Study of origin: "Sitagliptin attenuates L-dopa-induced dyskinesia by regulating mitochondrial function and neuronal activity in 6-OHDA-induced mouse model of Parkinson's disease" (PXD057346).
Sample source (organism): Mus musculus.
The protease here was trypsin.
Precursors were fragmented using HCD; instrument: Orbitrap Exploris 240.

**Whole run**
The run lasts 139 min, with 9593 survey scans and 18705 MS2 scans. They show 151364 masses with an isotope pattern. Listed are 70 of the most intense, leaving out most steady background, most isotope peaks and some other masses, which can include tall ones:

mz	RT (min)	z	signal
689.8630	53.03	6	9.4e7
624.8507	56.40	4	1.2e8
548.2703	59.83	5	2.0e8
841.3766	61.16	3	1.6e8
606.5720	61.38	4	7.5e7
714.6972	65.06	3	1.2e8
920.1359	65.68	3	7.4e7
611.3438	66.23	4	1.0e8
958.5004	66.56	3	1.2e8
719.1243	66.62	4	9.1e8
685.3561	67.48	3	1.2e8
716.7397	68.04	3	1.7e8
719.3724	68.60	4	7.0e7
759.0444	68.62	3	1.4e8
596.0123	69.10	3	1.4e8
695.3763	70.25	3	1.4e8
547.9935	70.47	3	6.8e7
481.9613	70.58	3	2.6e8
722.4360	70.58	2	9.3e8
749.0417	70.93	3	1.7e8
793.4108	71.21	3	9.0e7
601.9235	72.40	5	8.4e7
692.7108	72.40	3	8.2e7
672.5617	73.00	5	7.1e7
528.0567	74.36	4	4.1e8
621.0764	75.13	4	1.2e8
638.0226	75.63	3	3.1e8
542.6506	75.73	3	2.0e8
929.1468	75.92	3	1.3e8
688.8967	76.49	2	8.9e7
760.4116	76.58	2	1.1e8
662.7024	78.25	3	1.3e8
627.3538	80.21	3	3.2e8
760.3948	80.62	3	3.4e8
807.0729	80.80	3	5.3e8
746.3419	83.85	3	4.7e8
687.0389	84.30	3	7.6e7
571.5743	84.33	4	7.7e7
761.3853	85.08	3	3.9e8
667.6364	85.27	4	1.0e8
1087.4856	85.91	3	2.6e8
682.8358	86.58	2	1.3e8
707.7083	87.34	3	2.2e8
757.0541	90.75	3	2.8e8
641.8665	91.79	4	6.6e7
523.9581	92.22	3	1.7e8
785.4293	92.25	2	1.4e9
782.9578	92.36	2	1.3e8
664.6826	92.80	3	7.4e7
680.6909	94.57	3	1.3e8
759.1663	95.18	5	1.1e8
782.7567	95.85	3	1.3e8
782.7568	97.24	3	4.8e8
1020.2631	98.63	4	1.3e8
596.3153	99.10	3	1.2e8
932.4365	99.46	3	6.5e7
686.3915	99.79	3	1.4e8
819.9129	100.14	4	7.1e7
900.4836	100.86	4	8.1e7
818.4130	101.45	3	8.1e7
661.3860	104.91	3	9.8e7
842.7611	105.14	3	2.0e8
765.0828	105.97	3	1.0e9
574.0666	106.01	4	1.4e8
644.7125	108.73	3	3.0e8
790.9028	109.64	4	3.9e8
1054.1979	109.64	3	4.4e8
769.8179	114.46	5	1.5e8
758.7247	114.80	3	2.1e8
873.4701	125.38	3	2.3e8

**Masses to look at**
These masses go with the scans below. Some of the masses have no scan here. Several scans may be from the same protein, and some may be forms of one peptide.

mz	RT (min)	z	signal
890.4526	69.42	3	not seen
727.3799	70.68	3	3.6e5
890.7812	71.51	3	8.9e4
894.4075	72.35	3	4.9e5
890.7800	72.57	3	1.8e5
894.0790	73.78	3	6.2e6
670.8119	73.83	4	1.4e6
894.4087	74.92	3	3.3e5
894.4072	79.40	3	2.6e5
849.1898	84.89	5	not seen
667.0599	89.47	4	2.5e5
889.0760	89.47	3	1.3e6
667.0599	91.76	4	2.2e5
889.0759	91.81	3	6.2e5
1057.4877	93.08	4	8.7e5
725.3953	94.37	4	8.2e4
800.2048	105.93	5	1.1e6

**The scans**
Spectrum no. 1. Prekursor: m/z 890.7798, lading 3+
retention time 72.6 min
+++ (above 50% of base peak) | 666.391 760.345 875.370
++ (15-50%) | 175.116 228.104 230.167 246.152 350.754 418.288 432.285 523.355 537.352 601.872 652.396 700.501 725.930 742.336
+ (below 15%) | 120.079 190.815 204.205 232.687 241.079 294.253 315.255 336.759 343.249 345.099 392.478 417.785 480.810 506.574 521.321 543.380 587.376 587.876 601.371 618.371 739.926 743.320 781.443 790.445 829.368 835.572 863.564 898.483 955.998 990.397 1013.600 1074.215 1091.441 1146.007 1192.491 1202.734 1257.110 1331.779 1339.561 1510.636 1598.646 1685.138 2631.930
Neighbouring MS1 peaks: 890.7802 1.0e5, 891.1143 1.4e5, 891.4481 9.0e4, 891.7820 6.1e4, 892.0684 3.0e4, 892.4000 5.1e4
Hits:
* [+229.1629]-LK[+229.1629]YPLEEFTTDN[+0.9840]QQEEAR	0.99
Peak assignments:
y1+: 175.116
y2+: 246.152
y6+: 760.345
y7+: 875.370
y8+: 990.397
y9+: 1091.441
y10+: 1192.491
y11+: 1339.561
b1+: 343.249
b2+: 700.501
b2++: 350.754
b3+: 863.564
b3++: 432.285
b4++: 480.810
b5++: 537.352
b6+: 1202.734
b6++: 601.872
b7+: 1331.779
b7++: 666.391
b8++: 739.926
b9++: 790.445
b11++: 898.483
b12++: 955.998
y6-H2O+: 742.336
y6-NH3+: 743.320
b9-H2O++: 781.443
a1+: 315.255
a3+: 835.572
int K[+229.1629]Y: 521.321
int K[+229.1629]YP: 618.371
F immonium: 120.079
cleaved tag: 230.167

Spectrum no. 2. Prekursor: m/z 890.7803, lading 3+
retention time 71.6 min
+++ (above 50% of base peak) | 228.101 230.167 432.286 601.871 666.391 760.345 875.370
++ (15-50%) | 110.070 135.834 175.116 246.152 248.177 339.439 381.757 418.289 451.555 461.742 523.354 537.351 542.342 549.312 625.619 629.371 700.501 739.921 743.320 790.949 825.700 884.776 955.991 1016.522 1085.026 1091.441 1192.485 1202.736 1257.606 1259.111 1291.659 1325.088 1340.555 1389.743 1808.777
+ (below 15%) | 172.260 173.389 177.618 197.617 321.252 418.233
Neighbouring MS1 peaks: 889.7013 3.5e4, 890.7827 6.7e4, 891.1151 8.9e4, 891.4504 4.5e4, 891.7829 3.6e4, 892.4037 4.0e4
The same precursor as scan 1. Recurring here: scan 1's b8++, b12++, y1+, y2+, y6+, y7+, y9+ and y10+.
Hits:
* [+229.1629]-LK[+229.1629]YPLEEFTTDN[+0.9840]QQEEAR	0.99
Peak assignments:
y1+: 175.116
y2+: 246.152
y6+: 760.345
y7+: 875.370
y9+: 1091.441
y10+: 1192.485
b2+: 700.501
b3++: 432.286
b5++: 537.351
b6+: 1202.736
b6++: 601.871
b7++: 666.391
b8++: 739.921
b12++: 955.991
y6-NH3+: 743.320
precursor-H2O+++: 884.776
cleaved tag: 230.167

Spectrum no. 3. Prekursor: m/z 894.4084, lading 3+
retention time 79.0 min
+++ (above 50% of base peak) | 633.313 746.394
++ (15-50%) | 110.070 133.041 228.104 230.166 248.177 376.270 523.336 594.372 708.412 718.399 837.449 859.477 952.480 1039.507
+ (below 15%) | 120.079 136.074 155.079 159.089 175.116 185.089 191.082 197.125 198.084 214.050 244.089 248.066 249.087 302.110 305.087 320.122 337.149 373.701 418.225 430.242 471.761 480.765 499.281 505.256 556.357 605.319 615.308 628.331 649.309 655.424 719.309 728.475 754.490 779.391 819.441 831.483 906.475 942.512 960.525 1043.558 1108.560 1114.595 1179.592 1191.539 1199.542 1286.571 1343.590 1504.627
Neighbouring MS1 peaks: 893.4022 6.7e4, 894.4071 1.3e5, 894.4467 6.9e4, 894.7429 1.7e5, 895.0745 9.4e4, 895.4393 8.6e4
Hits:
* [+229.1629]-GMSQLITM[+15.9949]AC[+57.0215]GSC[+57.0215]SN[+0.9840]ENAFK[+229.1629]	0.99
Peak assignments:
y1+: 376.270
y2+: 523.336
y3+: 594.372
y4+: 708.412
y5+: 837.449
y6+: 952.480
y7+: 1039.507
y8+: 1199.542
y9+: 1286.571
y10+: 1343.590
b2+: 418.225
b3+: 505.256
b4+: 633.313
b5+: 746.394
b6+: 859.477
b7+: 960.525
y5-H2O+: 819.441
b4-H2O+: 615.308
b7-H2O+: 942.512
b8-CH4SO+: 1043.558
b9-CH4SO+: 1114.595
a4+: 605.319
a5+: 718.399
a6+: 831.483
int EN: 244.089
int SC[+57.0215]: 248.066
int TM[+15.9949]: 249.087
int TM[+15.9949]A-H2O: 302.110
int C[+57.0215]GS: 305.087
int TM[+15.9949]A: 320.122
F immonium: 120.079
C(cam) immonium: 133.041
cleaved tag: 230.166

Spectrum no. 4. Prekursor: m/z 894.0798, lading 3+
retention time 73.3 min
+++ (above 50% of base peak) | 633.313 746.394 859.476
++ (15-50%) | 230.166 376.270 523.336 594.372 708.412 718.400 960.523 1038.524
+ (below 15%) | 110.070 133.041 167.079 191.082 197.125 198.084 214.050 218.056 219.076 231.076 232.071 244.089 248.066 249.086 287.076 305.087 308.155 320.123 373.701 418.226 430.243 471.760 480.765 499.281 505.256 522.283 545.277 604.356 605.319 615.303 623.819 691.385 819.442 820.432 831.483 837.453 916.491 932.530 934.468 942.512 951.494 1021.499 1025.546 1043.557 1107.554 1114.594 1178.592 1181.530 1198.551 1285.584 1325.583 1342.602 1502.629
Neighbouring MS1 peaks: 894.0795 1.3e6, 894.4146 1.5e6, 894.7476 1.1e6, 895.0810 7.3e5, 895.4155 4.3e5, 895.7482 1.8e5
Compared with scan 3, the neutral mass is about 0.99 Da lighter. The peaks in common include scan 3's b5+, b6+, b7+, y1+, y2+, y3+, y4+ and y5+. Shifted by that mass: scan 3's y6+ to 951.494, y7+ to 1038.524, y8+ to 1198.551, y9+ to 1285.584, y10+ to 1342.602.
Hits:
* [+229.1629]-GMSQLITM[+15.9949]AC[+57.0215]GSC[+57.0215]SNENAFK[+229.1629]	0.99
Peak assignments:
y1+: 376.270
y2+: 523.336
y3+: 594.372
y4+: 708.412
y5+: 837.453
y6+: 951.494
y7+: 1038.524
y8+: 1198.551
y9+: 1285.584
y10+: 1342.602
y11+: 1502.629
b2+: 418.226
b3+: 505.256
b4+: 633.313
b5+: 746.394
b6+: 859.476
b7+: 960.523
b8+: 1107.554
b9+: 1178.592
y4-NH3+: 691.385
y5-H2O+: 819.442
y5-NH3+: 820.432
y6-NH3+: 934.468
y7-NH3+: 1021.499
y8-NH3+: 1181.530
y10-NH3+: 1325.583
b4-H2O+: 615.303
b7-H2O+: 942.512
b8-CH4SO+: 1043.557
b9-CH4SO+: 1114.594
a4+: 605.319
a5+: 718.400
a6+: 831.483
a7+: 932.530
int MS-CO: 191.082
int C[+57.0215]G: 218.056
int MS: 219.076
int TM[+15.9949]-H2O: 231.076
int AC[+57.0215]: 232.071
int NE: 244.089
int SC[+57.0215]: 248.066
int TM[+15.9949]: 249.086
int C[+57.0215]GS-H2O: 287.076
int C[+57.0215]GS: 305.087
int TM[+15.9949]A: 320.123
C(cam) immonium: 133.041
cleaved tag: 230.166

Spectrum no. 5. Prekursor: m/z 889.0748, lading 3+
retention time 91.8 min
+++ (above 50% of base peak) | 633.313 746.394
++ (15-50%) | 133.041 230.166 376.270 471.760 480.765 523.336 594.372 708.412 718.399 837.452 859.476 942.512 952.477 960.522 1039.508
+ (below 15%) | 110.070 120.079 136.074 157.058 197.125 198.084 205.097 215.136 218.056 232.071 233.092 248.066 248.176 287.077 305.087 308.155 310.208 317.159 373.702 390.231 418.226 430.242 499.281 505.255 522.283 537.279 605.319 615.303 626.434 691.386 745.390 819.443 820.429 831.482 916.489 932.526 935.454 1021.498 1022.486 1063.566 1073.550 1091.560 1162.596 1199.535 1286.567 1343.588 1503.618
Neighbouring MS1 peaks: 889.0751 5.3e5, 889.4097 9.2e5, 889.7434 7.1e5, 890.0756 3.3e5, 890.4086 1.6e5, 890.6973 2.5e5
Against scan 3, the neutral mass is about 16.00 Da lighter. Shared peaks include that scan's y3+, y4+, y5+, y6+, y7+, y8+, y9+ and y10+.
Hits:
* [+229.1629]-GMSQLITMAC[+57.0215]GSC[+57.0215]SN[+0.9840]ENAFK[+229.1629]	0.99
Peak assignments:
y1+: 376.270
y2+: 523.336
y3+: 594.372
y4+: 708.412
y5+: 837.452
y6+: 952.477
y7+: 1039.508
y8+: 1199.535
y9+: 1286.567
y10+: 1343.588
y11+: 1503.618
b2+: 418.226
b3+: 505.255
b4+: 633.313
b5+: 746.394
b6+: 859.476
b7+: 960.522
b8+: 1091.560
b9+: 1162.596
y4-NH3+: 691.386
y5-H2O+: 819.443
y5-NH3+: 820.429
y6-NH3+: 935.454
y7-H2O+: 1021.498
y7-NH3+: 1022.486
b4-H2O+: 615.303
b7-H2O+: 942.512
b8-H2O+: 1073.550
a2+: 390.231
a4+: 605.319
a5+: 718.399
a6+: 831.482
a7+: 932.526
a8+: 1063.566
int IT-H2O: 197.125
int TM-CO: 205.097
int IT: 215.136
int C[+57.0215]G: 218.056
int AC[+57.0215]: 232.071
int TM: 233.092
int SC[+57.0215]: 248.066
int C[+57.0215]GS-H2O: 287.077
int C[+57.0215]GS: 305.087
F immonium: 120.079
C(cam) immonium: 133.041
cleaved tag: 230.166

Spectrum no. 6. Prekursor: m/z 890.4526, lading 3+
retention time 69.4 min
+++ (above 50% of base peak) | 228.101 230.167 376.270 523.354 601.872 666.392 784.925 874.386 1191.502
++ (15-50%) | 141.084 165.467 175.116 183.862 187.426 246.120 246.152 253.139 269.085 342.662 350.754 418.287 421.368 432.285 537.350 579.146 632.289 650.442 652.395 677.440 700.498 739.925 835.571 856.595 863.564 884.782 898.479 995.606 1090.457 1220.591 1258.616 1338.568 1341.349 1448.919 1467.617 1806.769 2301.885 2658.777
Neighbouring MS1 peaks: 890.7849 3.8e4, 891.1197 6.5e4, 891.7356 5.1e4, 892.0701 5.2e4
Against scan 1, the neutral mass is about 0.98 Da lighter. Recurring here: that scan's b3++, b5++, b6++, b7++, b8++, b11++, y1+ and y2+. Moved by the same mass: scan 1's y7+ to 874.386, y9+ to 1090.457, y10+ to 1191.502, y11+ to 1338.568.
Hits:
* [+229.1629]-LK[+229.1629]YPLEEFTTDNQQEEAR	0.99
Peak assignments:
y1+: 175.116
y2+: 246.152
y5+: 632.289
y7+: 874.386
y9+: 1090.457
y10+: 1191.502
y11+: 1338.568
y12+: 1467.617
y15+: 1806.769
b2+: 700.498
b2++: 350.754
b3+: 863.564
b3++: 432.285
b5++: 537.350
b6++: 601.872
b7++: 666.392
b8++: 739.925
b11++: 898.479
a3+: 835.571
precursor-NH3+++: 884.782
cleaved tag: 230.167

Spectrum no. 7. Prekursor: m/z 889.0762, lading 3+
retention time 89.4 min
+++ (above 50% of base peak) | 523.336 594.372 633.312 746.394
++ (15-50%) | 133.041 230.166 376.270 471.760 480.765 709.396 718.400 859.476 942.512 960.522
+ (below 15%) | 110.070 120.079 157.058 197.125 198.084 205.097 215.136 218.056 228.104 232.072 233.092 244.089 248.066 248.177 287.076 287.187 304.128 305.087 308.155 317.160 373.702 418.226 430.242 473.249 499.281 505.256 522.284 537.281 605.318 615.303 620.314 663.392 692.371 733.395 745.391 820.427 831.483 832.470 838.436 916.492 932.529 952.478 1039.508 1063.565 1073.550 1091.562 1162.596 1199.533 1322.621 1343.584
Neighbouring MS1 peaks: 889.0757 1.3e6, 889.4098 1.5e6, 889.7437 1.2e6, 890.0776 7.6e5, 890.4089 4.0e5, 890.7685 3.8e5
Same precursor as scan 5, but 2 min earlier. A modification may sit on another residue here, which would move the fragments between the two sites. Recurring here: scan 5's b9+, y1+, y2+, y3+, y6+, y7+, y8+ and y10+.
Hits:
* [+229.1629]-GMSQLITMAC[+57.0215]GSC[+57.0215]SNEN[+0.9840]AFK[+229.1629]	0.99
Peak assignments:
y1+: 376.270
y2+: 523.336
y3+: 594.372
y4+: 709.396
y5+: 838.436
y6+: 952.478
y7+: 1039.508
y8+: 1199.533
y10+: 1343.584
b1+: 287.187
b2+: 418.226
b3+: 505.256
b4+: 633.312
b5+: 746.394
b6+: 859.476
b7+: 960.522
b8+: 1091.562
b9+: 1162.596
b10+: 1322.621
y4-NH3+: 692.371
y5-H2O+: 820.427
b4-H2O+: 615.303
b7-H2O+: 942.512
b8-H2O+: 1073.550
a4+: 605.318
a5+: 718.400
a6+: 831.483
a7+: 932.529
a8+: 1063.565
int IT-H2O: 197.125
int TM-CO: 205.097
int IT: 215.136
int C[+57.0215]G: 218.056
int AC[+57.0215]: 232.072
int TM: 233.092
int NE: 244.089
int SC[+57.0215]: 248.066
int C[+57.0215]GS-H2O: 287.076
int TMA: 304.128
int C[+57.0215]GS: 305.087
F immonium: 120.079
C(cam) immonium: 133.041
cleaved tag: 230.166

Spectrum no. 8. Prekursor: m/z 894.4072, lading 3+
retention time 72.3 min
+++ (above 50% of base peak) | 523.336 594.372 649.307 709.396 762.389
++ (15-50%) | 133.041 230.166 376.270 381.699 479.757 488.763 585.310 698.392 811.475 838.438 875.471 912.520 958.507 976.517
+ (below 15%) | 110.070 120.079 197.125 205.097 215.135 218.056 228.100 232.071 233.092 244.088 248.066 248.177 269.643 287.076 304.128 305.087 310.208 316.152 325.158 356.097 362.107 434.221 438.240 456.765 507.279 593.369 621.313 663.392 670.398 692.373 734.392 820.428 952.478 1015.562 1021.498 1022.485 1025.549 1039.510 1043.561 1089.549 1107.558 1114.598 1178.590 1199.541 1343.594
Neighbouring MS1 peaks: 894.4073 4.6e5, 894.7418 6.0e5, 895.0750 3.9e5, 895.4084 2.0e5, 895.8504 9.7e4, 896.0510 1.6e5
Same precursor as scan 3, but 7 min earlier. A modification may sit on another residue here, which would move the fragments between the two sites. Shared peaks include scan 3's y1+, y2+, y3+, y6+, y7+, y8+ and y10+.
Hits:
* [+229.1629]-GM[+15.9949]SQLITMAC[+57.0215]GSC[+57.0215]SNEN[+0.9840]AFK[+229.1629]	0.99
Peak assignments:
y1+: 376.270
y2+: 523.336
y3+: 594.372
y4+: 709.396
y5+: 838.438
y6+: 952.478
y7+: 1039.510
y8+: 1199.541
y10+: 1343.594
b2+: 434.221
b4+: 649.307
b5+: 762.389
b6+: 875.471
b7+: 976.517
b8+: 1107.558
b9+: 1178.590
y4-NH3+: 692.373
y5-H2O+: 820.428
y7-H2O+: 1021.498
y7-NH3+: 1022.485
b4-CH4SO+: 585.310
b5-CH4SO+: 698.392
b6-CH4SO+: 811.475
b7-CH4SO+: 912.520
b7-H2O+: 958.507
b8-CH4SO+: 1043.561
b8-H2O+: 1089.549
b9-CH4SO+: 1114.598
a4+: 621.313
a5+: 734.392
int IT-H2O: 197.125
int TM-CO: 205.097
int IT: 215.135
int C[+57.0215]G: 218.056
int AC[+57.0215]: 232.071
int TM: 233.092
int NE: 244.088
int SC[+57.0215]: 248.066
int C[+57.0215]GS-H2O: 287.076
int TMA: 304.128
int C[+57.0215]GS: 305.087
int C[+57.0215]SN: 362.107
F immonium: 120.079
C(cam) immonium: 133.041
cleaved tag: 230.166

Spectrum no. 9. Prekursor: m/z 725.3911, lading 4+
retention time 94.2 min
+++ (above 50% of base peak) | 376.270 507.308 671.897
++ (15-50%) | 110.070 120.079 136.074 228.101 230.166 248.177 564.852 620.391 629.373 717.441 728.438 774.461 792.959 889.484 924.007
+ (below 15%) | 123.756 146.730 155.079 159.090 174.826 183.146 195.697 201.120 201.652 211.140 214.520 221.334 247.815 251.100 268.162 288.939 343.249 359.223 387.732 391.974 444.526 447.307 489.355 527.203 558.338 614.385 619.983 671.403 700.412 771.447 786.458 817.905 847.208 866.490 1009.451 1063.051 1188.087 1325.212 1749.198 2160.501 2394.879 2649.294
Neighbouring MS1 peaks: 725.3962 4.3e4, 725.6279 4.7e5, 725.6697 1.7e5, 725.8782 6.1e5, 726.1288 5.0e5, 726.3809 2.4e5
Hits:
* [+229.1629]-ISQAAAK[+229.1629]VDIEFDYDGPLMK[+229.1629]	0.99
Peak assignments:
y1+: 376.270
y2+: 507.308
y3+: 620.391
y4+: 717.441
y4++: 359.223
y5+: 774.461
y5++: 387.732
y6+: 889.484
b1+: 343.249
b3+: 558.338
b4+: 629.373
b5+: 700.412
b6+: 771.447
b7++: 564.852
b8++: 614.385
b9++: 671.897
b10++: 728.438
b11++: 792.959
b12++: 866.490
b13++: 924.007
b15++: 1063.051
int GP: 155.079
int PL-CO: 183.146
int PL: 211.140
int GPL: 268.162
F immonium: 120.079
Y immonium: 136.074
cleaved tag: 230.166

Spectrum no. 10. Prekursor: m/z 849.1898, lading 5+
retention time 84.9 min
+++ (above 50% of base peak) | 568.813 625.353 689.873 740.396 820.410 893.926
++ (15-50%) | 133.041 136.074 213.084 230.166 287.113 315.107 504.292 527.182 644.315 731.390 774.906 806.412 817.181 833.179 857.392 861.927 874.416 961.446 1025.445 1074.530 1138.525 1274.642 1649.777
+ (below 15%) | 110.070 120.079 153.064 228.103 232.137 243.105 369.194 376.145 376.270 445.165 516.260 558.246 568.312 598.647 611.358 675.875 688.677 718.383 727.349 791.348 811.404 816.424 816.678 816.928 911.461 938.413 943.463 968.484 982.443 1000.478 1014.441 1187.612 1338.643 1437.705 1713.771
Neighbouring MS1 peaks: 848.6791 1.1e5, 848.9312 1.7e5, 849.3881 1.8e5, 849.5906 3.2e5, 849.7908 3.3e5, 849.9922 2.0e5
Hits:
* [+229.1629]-GFSK[+229.1629]EELETC[+57.0215]M[+15.9949]VNQSPGC[+57.0215]PDYSILSFM[+15.9949]GAFHGR	0.99
Peak assignments:
y2+: 232.137
y3+: 369.194
y4+: 516.260
y6+: 644.315
y7+: 791.348
y8+: 938.413
y9+: 1025.445
y10+: 1138.525
y12+: 1338.643
y15+: 1713.771
y15++: 857.392
y18++: 1014.441
b5++: 504.292
b6++: 568.813
b7++: 625.353
b8++: 689.873
b9++: 740.396
b10++: 820.410
b11++: 893.926
b12++: 943.463
b13++: 1000.478
y7-CH4SO+: 727.349
y8-CH4SO+: 874.416
y9-CH4SO+: 961.446
y10-CH4SO+: 1074.530
y11-CH4SO+: 1187.612
y12-CH4SO+: 1274.642
y13-CH4SO+: 1437.705
y15-CH4SO+: 1649.777
y18-CH4SO++: 982.443
b9-H2O++: 731.390
b10-H2O++: 811.404
int PD: 213.084
int NQ: 243.105
int PGC[+57.0215]: 315.107
int PDY: 376.145
int PGC[+57.0215]PD: 527.182
H immonium: 110.070
F immonium: 120.079
C(cam) immonium: 133.041
Y immonium: 136.074
cleaved tag: 230.166

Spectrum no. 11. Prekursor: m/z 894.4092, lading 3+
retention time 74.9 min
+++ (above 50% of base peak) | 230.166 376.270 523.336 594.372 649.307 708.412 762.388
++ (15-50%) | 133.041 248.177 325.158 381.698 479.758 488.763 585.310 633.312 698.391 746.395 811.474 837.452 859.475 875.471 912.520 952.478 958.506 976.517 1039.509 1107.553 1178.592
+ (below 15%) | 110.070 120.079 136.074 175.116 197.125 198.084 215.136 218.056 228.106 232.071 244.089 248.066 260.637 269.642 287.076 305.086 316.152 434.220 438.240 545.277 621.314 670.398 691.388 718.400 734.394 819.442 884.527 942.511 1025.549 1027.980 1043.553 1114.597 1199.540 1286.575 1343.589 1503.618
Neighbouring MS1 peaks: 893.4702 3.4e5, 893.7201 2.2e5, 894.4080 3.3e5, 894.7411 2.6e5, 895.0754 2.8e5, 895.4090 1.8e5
Same precursor as scan 3, but 4 min earlier. A modification may sit on another residue here, which would move the fragments between the two sites. The peaks in common include that scan's y3+, y4+, y5+, y6+, y7+, y8+, y9+ and y10+.
Hits:
* [+229.1629]-GM[+15.9949]SQLITMAC[+57.0215]GSC[+57.0215]SN[+0.9840]ENAFK[+229.1629]	0.99
Peak assignments:
y1+: 376.270
y2+: 523.336
y3+: 594.372
y4+: 708.412
y5+: 837.452
y6+: 952.478
y7+: 1039.509
y8+: 1199.540
y9+: 1286.575
y10+: 1343.589
y11+: 1503.618
b2+: 434.220
b4+: 649.307
b5+: 762.388
b6+: 875.471
b7+: 976.517
b8+: 1107.553
b9+: 1178.592
y4-NH3+: 691.388
y5-H2O+: 819.442
b4-CH4SO+: 585.310
b5-CH4SO+: 698.391
b6-CH4SO+: 811.474
b7-CH4SO+: 912.520
b7-H2O+: 958.506
b8-CH4SO+: 1043.553
b9-CH4SO+: 1114.597
a4+: 621.314
a5+: 734.394
int IT-H2O: 197.125
int IT: 215.136
int C[+57.0215]G: 218.056
int AC[+57.0215]: 232.071
int EN: 244.089
int SC[+57.0215]: 248.066
int C[+57.0215]GS-H2O: 287.076
int C[+57.0215]GS: 305.086
F immonium: 120.079
C(cam) immonium: 133.041
cleaved tag: 230.166

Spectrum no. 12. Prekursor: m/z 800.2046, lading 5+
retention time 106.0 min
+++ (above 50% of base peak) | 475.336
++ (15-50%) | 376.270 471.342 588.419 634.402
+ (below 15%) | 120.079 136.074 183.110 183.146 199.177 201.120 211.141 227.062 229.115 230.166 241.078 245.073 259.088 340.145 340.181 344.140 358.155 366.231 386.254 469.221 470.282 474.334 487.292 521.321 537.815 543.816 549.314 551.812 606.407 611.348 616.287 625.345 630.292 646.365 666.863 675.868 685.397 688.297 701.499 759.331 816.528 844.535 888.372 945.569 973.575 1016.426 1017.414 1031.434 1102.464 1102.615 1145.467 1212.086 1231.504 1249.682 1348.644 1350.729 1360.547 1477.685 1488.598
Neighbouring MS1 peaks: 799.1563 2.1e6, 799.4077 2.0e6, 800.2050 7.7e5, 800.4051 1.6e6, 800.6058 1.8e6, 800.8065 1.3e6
Hits:
* LK[+229.1629]YPLEEFTTDNQQEEARC[+57.0215]LEEVEDLIVK[+229.1629]	0.99
Peak assignments:
y1+: 376.270
y2+: 475.336
y3+: 588.419
y4+: 701.499
y5+: 816.528
y6+: 945.569
b2+: 471.342
b3+: 634.402
b4++: 366.231
b5+: 844.535
b6+: 973.575
b6++: 487.292
b7+: 1102.615
b7++: 551.812
b8+: 1249.682
b8++: 625.345
b9+: 1350.729
b9++: 675.868
b9-H2O++: 666.863
a3+: 606.407
int PL-CO: 183.146
int EV-CO: 201.120
int PL: 211.141
int ED-H2O: 227.062
int EV: 229.115
int EE-H2O: 241.078
int ED: 245.073
int EE: 259.088
int EEV-H2O: 340.145
int PLE: 340.181
int VED: 344.140
int EEV: 358.155
int PLEE: 469.221
int K[+229.1629]Y: 521.321
int PLEEF: 616.287
F immonium: 120.079
Y immonium: 136.074
cleaved tag: 230.166

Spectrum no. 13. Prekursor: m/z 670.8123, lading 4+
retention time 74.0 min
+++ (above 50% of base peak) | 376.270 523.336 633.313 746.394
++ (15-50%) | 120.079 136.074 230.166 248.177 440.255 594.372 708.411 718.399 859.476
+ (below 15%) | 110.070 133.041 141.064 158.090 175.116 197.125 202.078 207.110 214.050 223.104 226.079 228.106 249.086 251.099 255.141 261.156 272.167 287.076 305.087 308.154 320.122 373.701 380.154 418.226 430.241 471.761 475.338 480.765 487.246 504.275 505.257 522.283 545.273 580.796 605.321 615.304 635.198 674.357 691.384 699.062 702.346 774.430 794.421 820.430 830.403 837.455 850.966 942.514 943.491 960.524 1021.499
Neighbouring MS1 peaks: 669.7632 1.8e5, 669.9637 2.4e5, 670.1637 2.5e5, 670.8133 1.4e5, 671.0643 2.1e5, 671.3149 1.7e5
The same neutral mass as scan 4, at another charge. Recurring here: scan 4's b5+, b6+, b7+, y1+, y2+, y3+, y4+ and y5+.
Hits:
* [+229.1629]-GMSQLITM[+15.9949]AC[+57.0215]GSC[+57.0215]SNENAFK[+229.1629]	0.99
Peak assignments:
y1+: 376.270
y2+: 523.336
y3+: 594.372
y4+: 708.411
y5+: 837.455
b2+: 418.226
b3+: 505.257
b4+: 633.313
b5+: 746.394
b6+: 859.476
b7+: 960.524
y4-NH3+: 691.384
y5-NH3+: 820.430
y7-NH3+: 1021.499
b3-H2O+: 487.246
b4-H2O+: 615.304
b7-H2O+: 942.514
b7-NH3+: 943.491
a4+: 605.321
a5+: 718.399
int SN: 202.078
int TM[+15.9949]: 249.086
int C[+57.0215]GS-H2O: 287.076
int C[+57.0215]GS: 305.087
int TM[+15.9949]A: 320.122
F immonium: 120.079
C(cam) immonium: 133.041
cleaved tag: 230.166

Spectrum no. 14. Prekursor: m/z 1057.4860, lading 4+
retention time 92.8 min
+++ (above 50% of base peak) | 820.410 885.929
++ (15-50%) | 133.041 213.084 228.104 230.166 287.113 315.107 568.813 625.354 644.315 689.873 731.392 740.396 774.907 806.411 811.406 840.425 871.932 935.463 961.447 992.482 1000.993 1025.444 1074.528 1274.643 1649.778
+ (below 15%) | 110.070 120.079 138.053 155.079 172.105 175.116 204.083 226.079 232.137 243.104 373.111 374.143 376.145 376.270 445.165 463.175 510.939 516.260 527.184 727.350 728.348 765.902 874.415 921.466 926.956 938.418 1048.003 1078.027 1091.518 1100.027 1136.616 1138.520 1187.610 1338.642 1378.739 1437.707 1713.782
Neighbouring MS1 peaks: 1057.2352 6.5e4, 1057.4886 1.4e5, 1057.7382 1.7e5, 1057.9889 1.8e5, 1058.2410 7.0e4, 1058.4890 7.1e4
Hits:
* [+229.1629]-GFSK[+229.1629]EELETC[+57.0215]MVNQSPGC[+57.0215]PDYSILSFM[+15.9949]GAFHGR picked at isotope +1	0.98
Peak assignments:
y1+: 175.116
y2+: 232.137
y4+: 516.260
y6+: 644.315
y8+: 938.418
y9+: 1025.444
y10+: 1138.520
y12+: 1338.642
y15+: 1713.782
b6+: 1136.616
b6++: 568.813
b7++: 625.354
b8+: 1378.739
b8++: 689.873
b9++: 740.396
b10++: 820.410
b11++: 885.929
b12++: 935.463
b13++: 992.482
b15++: 1100.027
y7-CH4SO+: 727.350
y8-CH4SO+: 874.415
y9-CH4SO+: 961.447
y10-CH4SO+: 1074.528
y11-CH4SO+: 1187.610
y12-CH4SO+: 1274.643
y13-CH4SO+: 1437.707
y15-CH4SO+: 1649.778
b9-H2O++: 731.392
b10-H2O++: 811.406
b12-NH3++: 926.956
b14-NH3++: 1048.003
b15-NH3++: 1091.518
int PG: 155.079
int PD: 213.084
int NQ: 243.104
int PGC[+57.0215]: 315.107
int C[+57.0215]PD: 373.111
int PDY: 376.145
int PDYS: 463.175
int PGC[+57.0215]PD: 527.184
H immonium: 110.070
F immonium: 120.079
C(cam) immonium: 133.041
cleaved tag: 230.166
y7-CH4SO+ M+1: 728.348

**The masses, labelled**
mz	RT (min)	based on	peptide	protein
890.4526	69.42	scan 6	[+229.1629]-LK[+229.1629]YPLEEFTTDNQQEEAR	Abat
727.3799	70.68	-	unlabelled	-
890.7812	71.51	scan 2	[+229.1629]-LK[+229.1629]YPLEEFTTDN[+0.9840]QQEEAR	Abat
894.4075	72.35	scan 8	[+229.1629]-GM[+15.9949]SQLITMAC[+57.0215]GSC[+57.0215]SNEN[+0.9840]AFK[+229.1629]	Abat
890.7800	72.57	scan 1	[+229.1629]-LK[+229.1629]YPLEEFTTDN[+0.9840]QQEEAR	Abat
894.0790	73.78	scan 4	[+229.1629]-GMSQLITM[+15.9949]AC[+57.0215]GSC[+57.0215]SNENAFK[+229.1629]	Abat
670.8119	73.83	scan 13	[+229.1629]-GMSQLITM[+15.9949]AC[+57.0215]GSC[+57.0215]SNENAFK[+229.1629]	Abat
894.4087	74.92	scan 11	[+229.1629]-GM[+15.9949]SQLITMAC[+57.0215]GSC[+57.0215]SN[+0.9840]ENAFK[+229.1629]	Abat
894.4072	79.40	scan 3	[+229.1629]-GMSQLITM[+15.9949]AC[+57.0215]GSC[+57.0215]SN[+0.9840]ENAFK[+229.1629]	Abat
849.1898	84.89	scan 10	[+229.1629]-GFSK[+229.1629]EELETC[+57.0215]M[+15.9949]VNQSPGC[+57.0215]PDYSILSFM[+15.9949]GAFHGR	Abat
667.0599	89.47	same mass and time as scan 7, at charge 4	[+229.1629]-GMSQLITMAC[+57.0215]GSC[+57.0215]SNEN[+0.9840]AFK[+229.1629]	Abat
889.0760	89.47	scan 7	[+229.1629]-GMSQLITMAC[+57.0215]GSC[+57.0215]SNEN[+0.9840]AFK[+229.1629]	Abat
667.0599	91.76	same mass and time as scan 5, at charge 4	[+229.1629]-GMSQLITMAC[+57.0215]GSC[+57.0215]SN[+0.9840]ENAFK[+229.1629]	Abat
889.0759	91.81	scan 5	[+229.1629]-GMSQLITMAC[+57.0215]GSC[+57.0215]SN[+0.9840]ENAFK[+229.1629]	Abat
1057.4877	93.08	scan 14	[+229.1629]-GFSK[+229.1629]EELETC[+57.0215]MVNQSPGC[+57.0215]PDYSILSFM[+15.9949]GAFHGR picked at isotope +1	Abat
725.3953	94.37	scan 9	[+229.1629]-ISQAAAK[+229.1629]VDIEFDYDGPLMK[+229.1629]	Abat
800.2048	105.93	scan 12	LK[+229.1629]YPLEEFTTDNQQEEARC[+57.0215]LEEVEDLIVK[+229.1629]	Abat

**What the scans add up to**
- Scans 1, 2, 3, 4, 5, 6, 7, 8, 9, 10, 11, 12, 13 and 14: 5 peptides of 4-aminobutyrate aminotransferase, mitochondrial (Abat, P61922). These scans cover residues 28-47, 154-173, 188-220 and 251-279 of its 500 residues.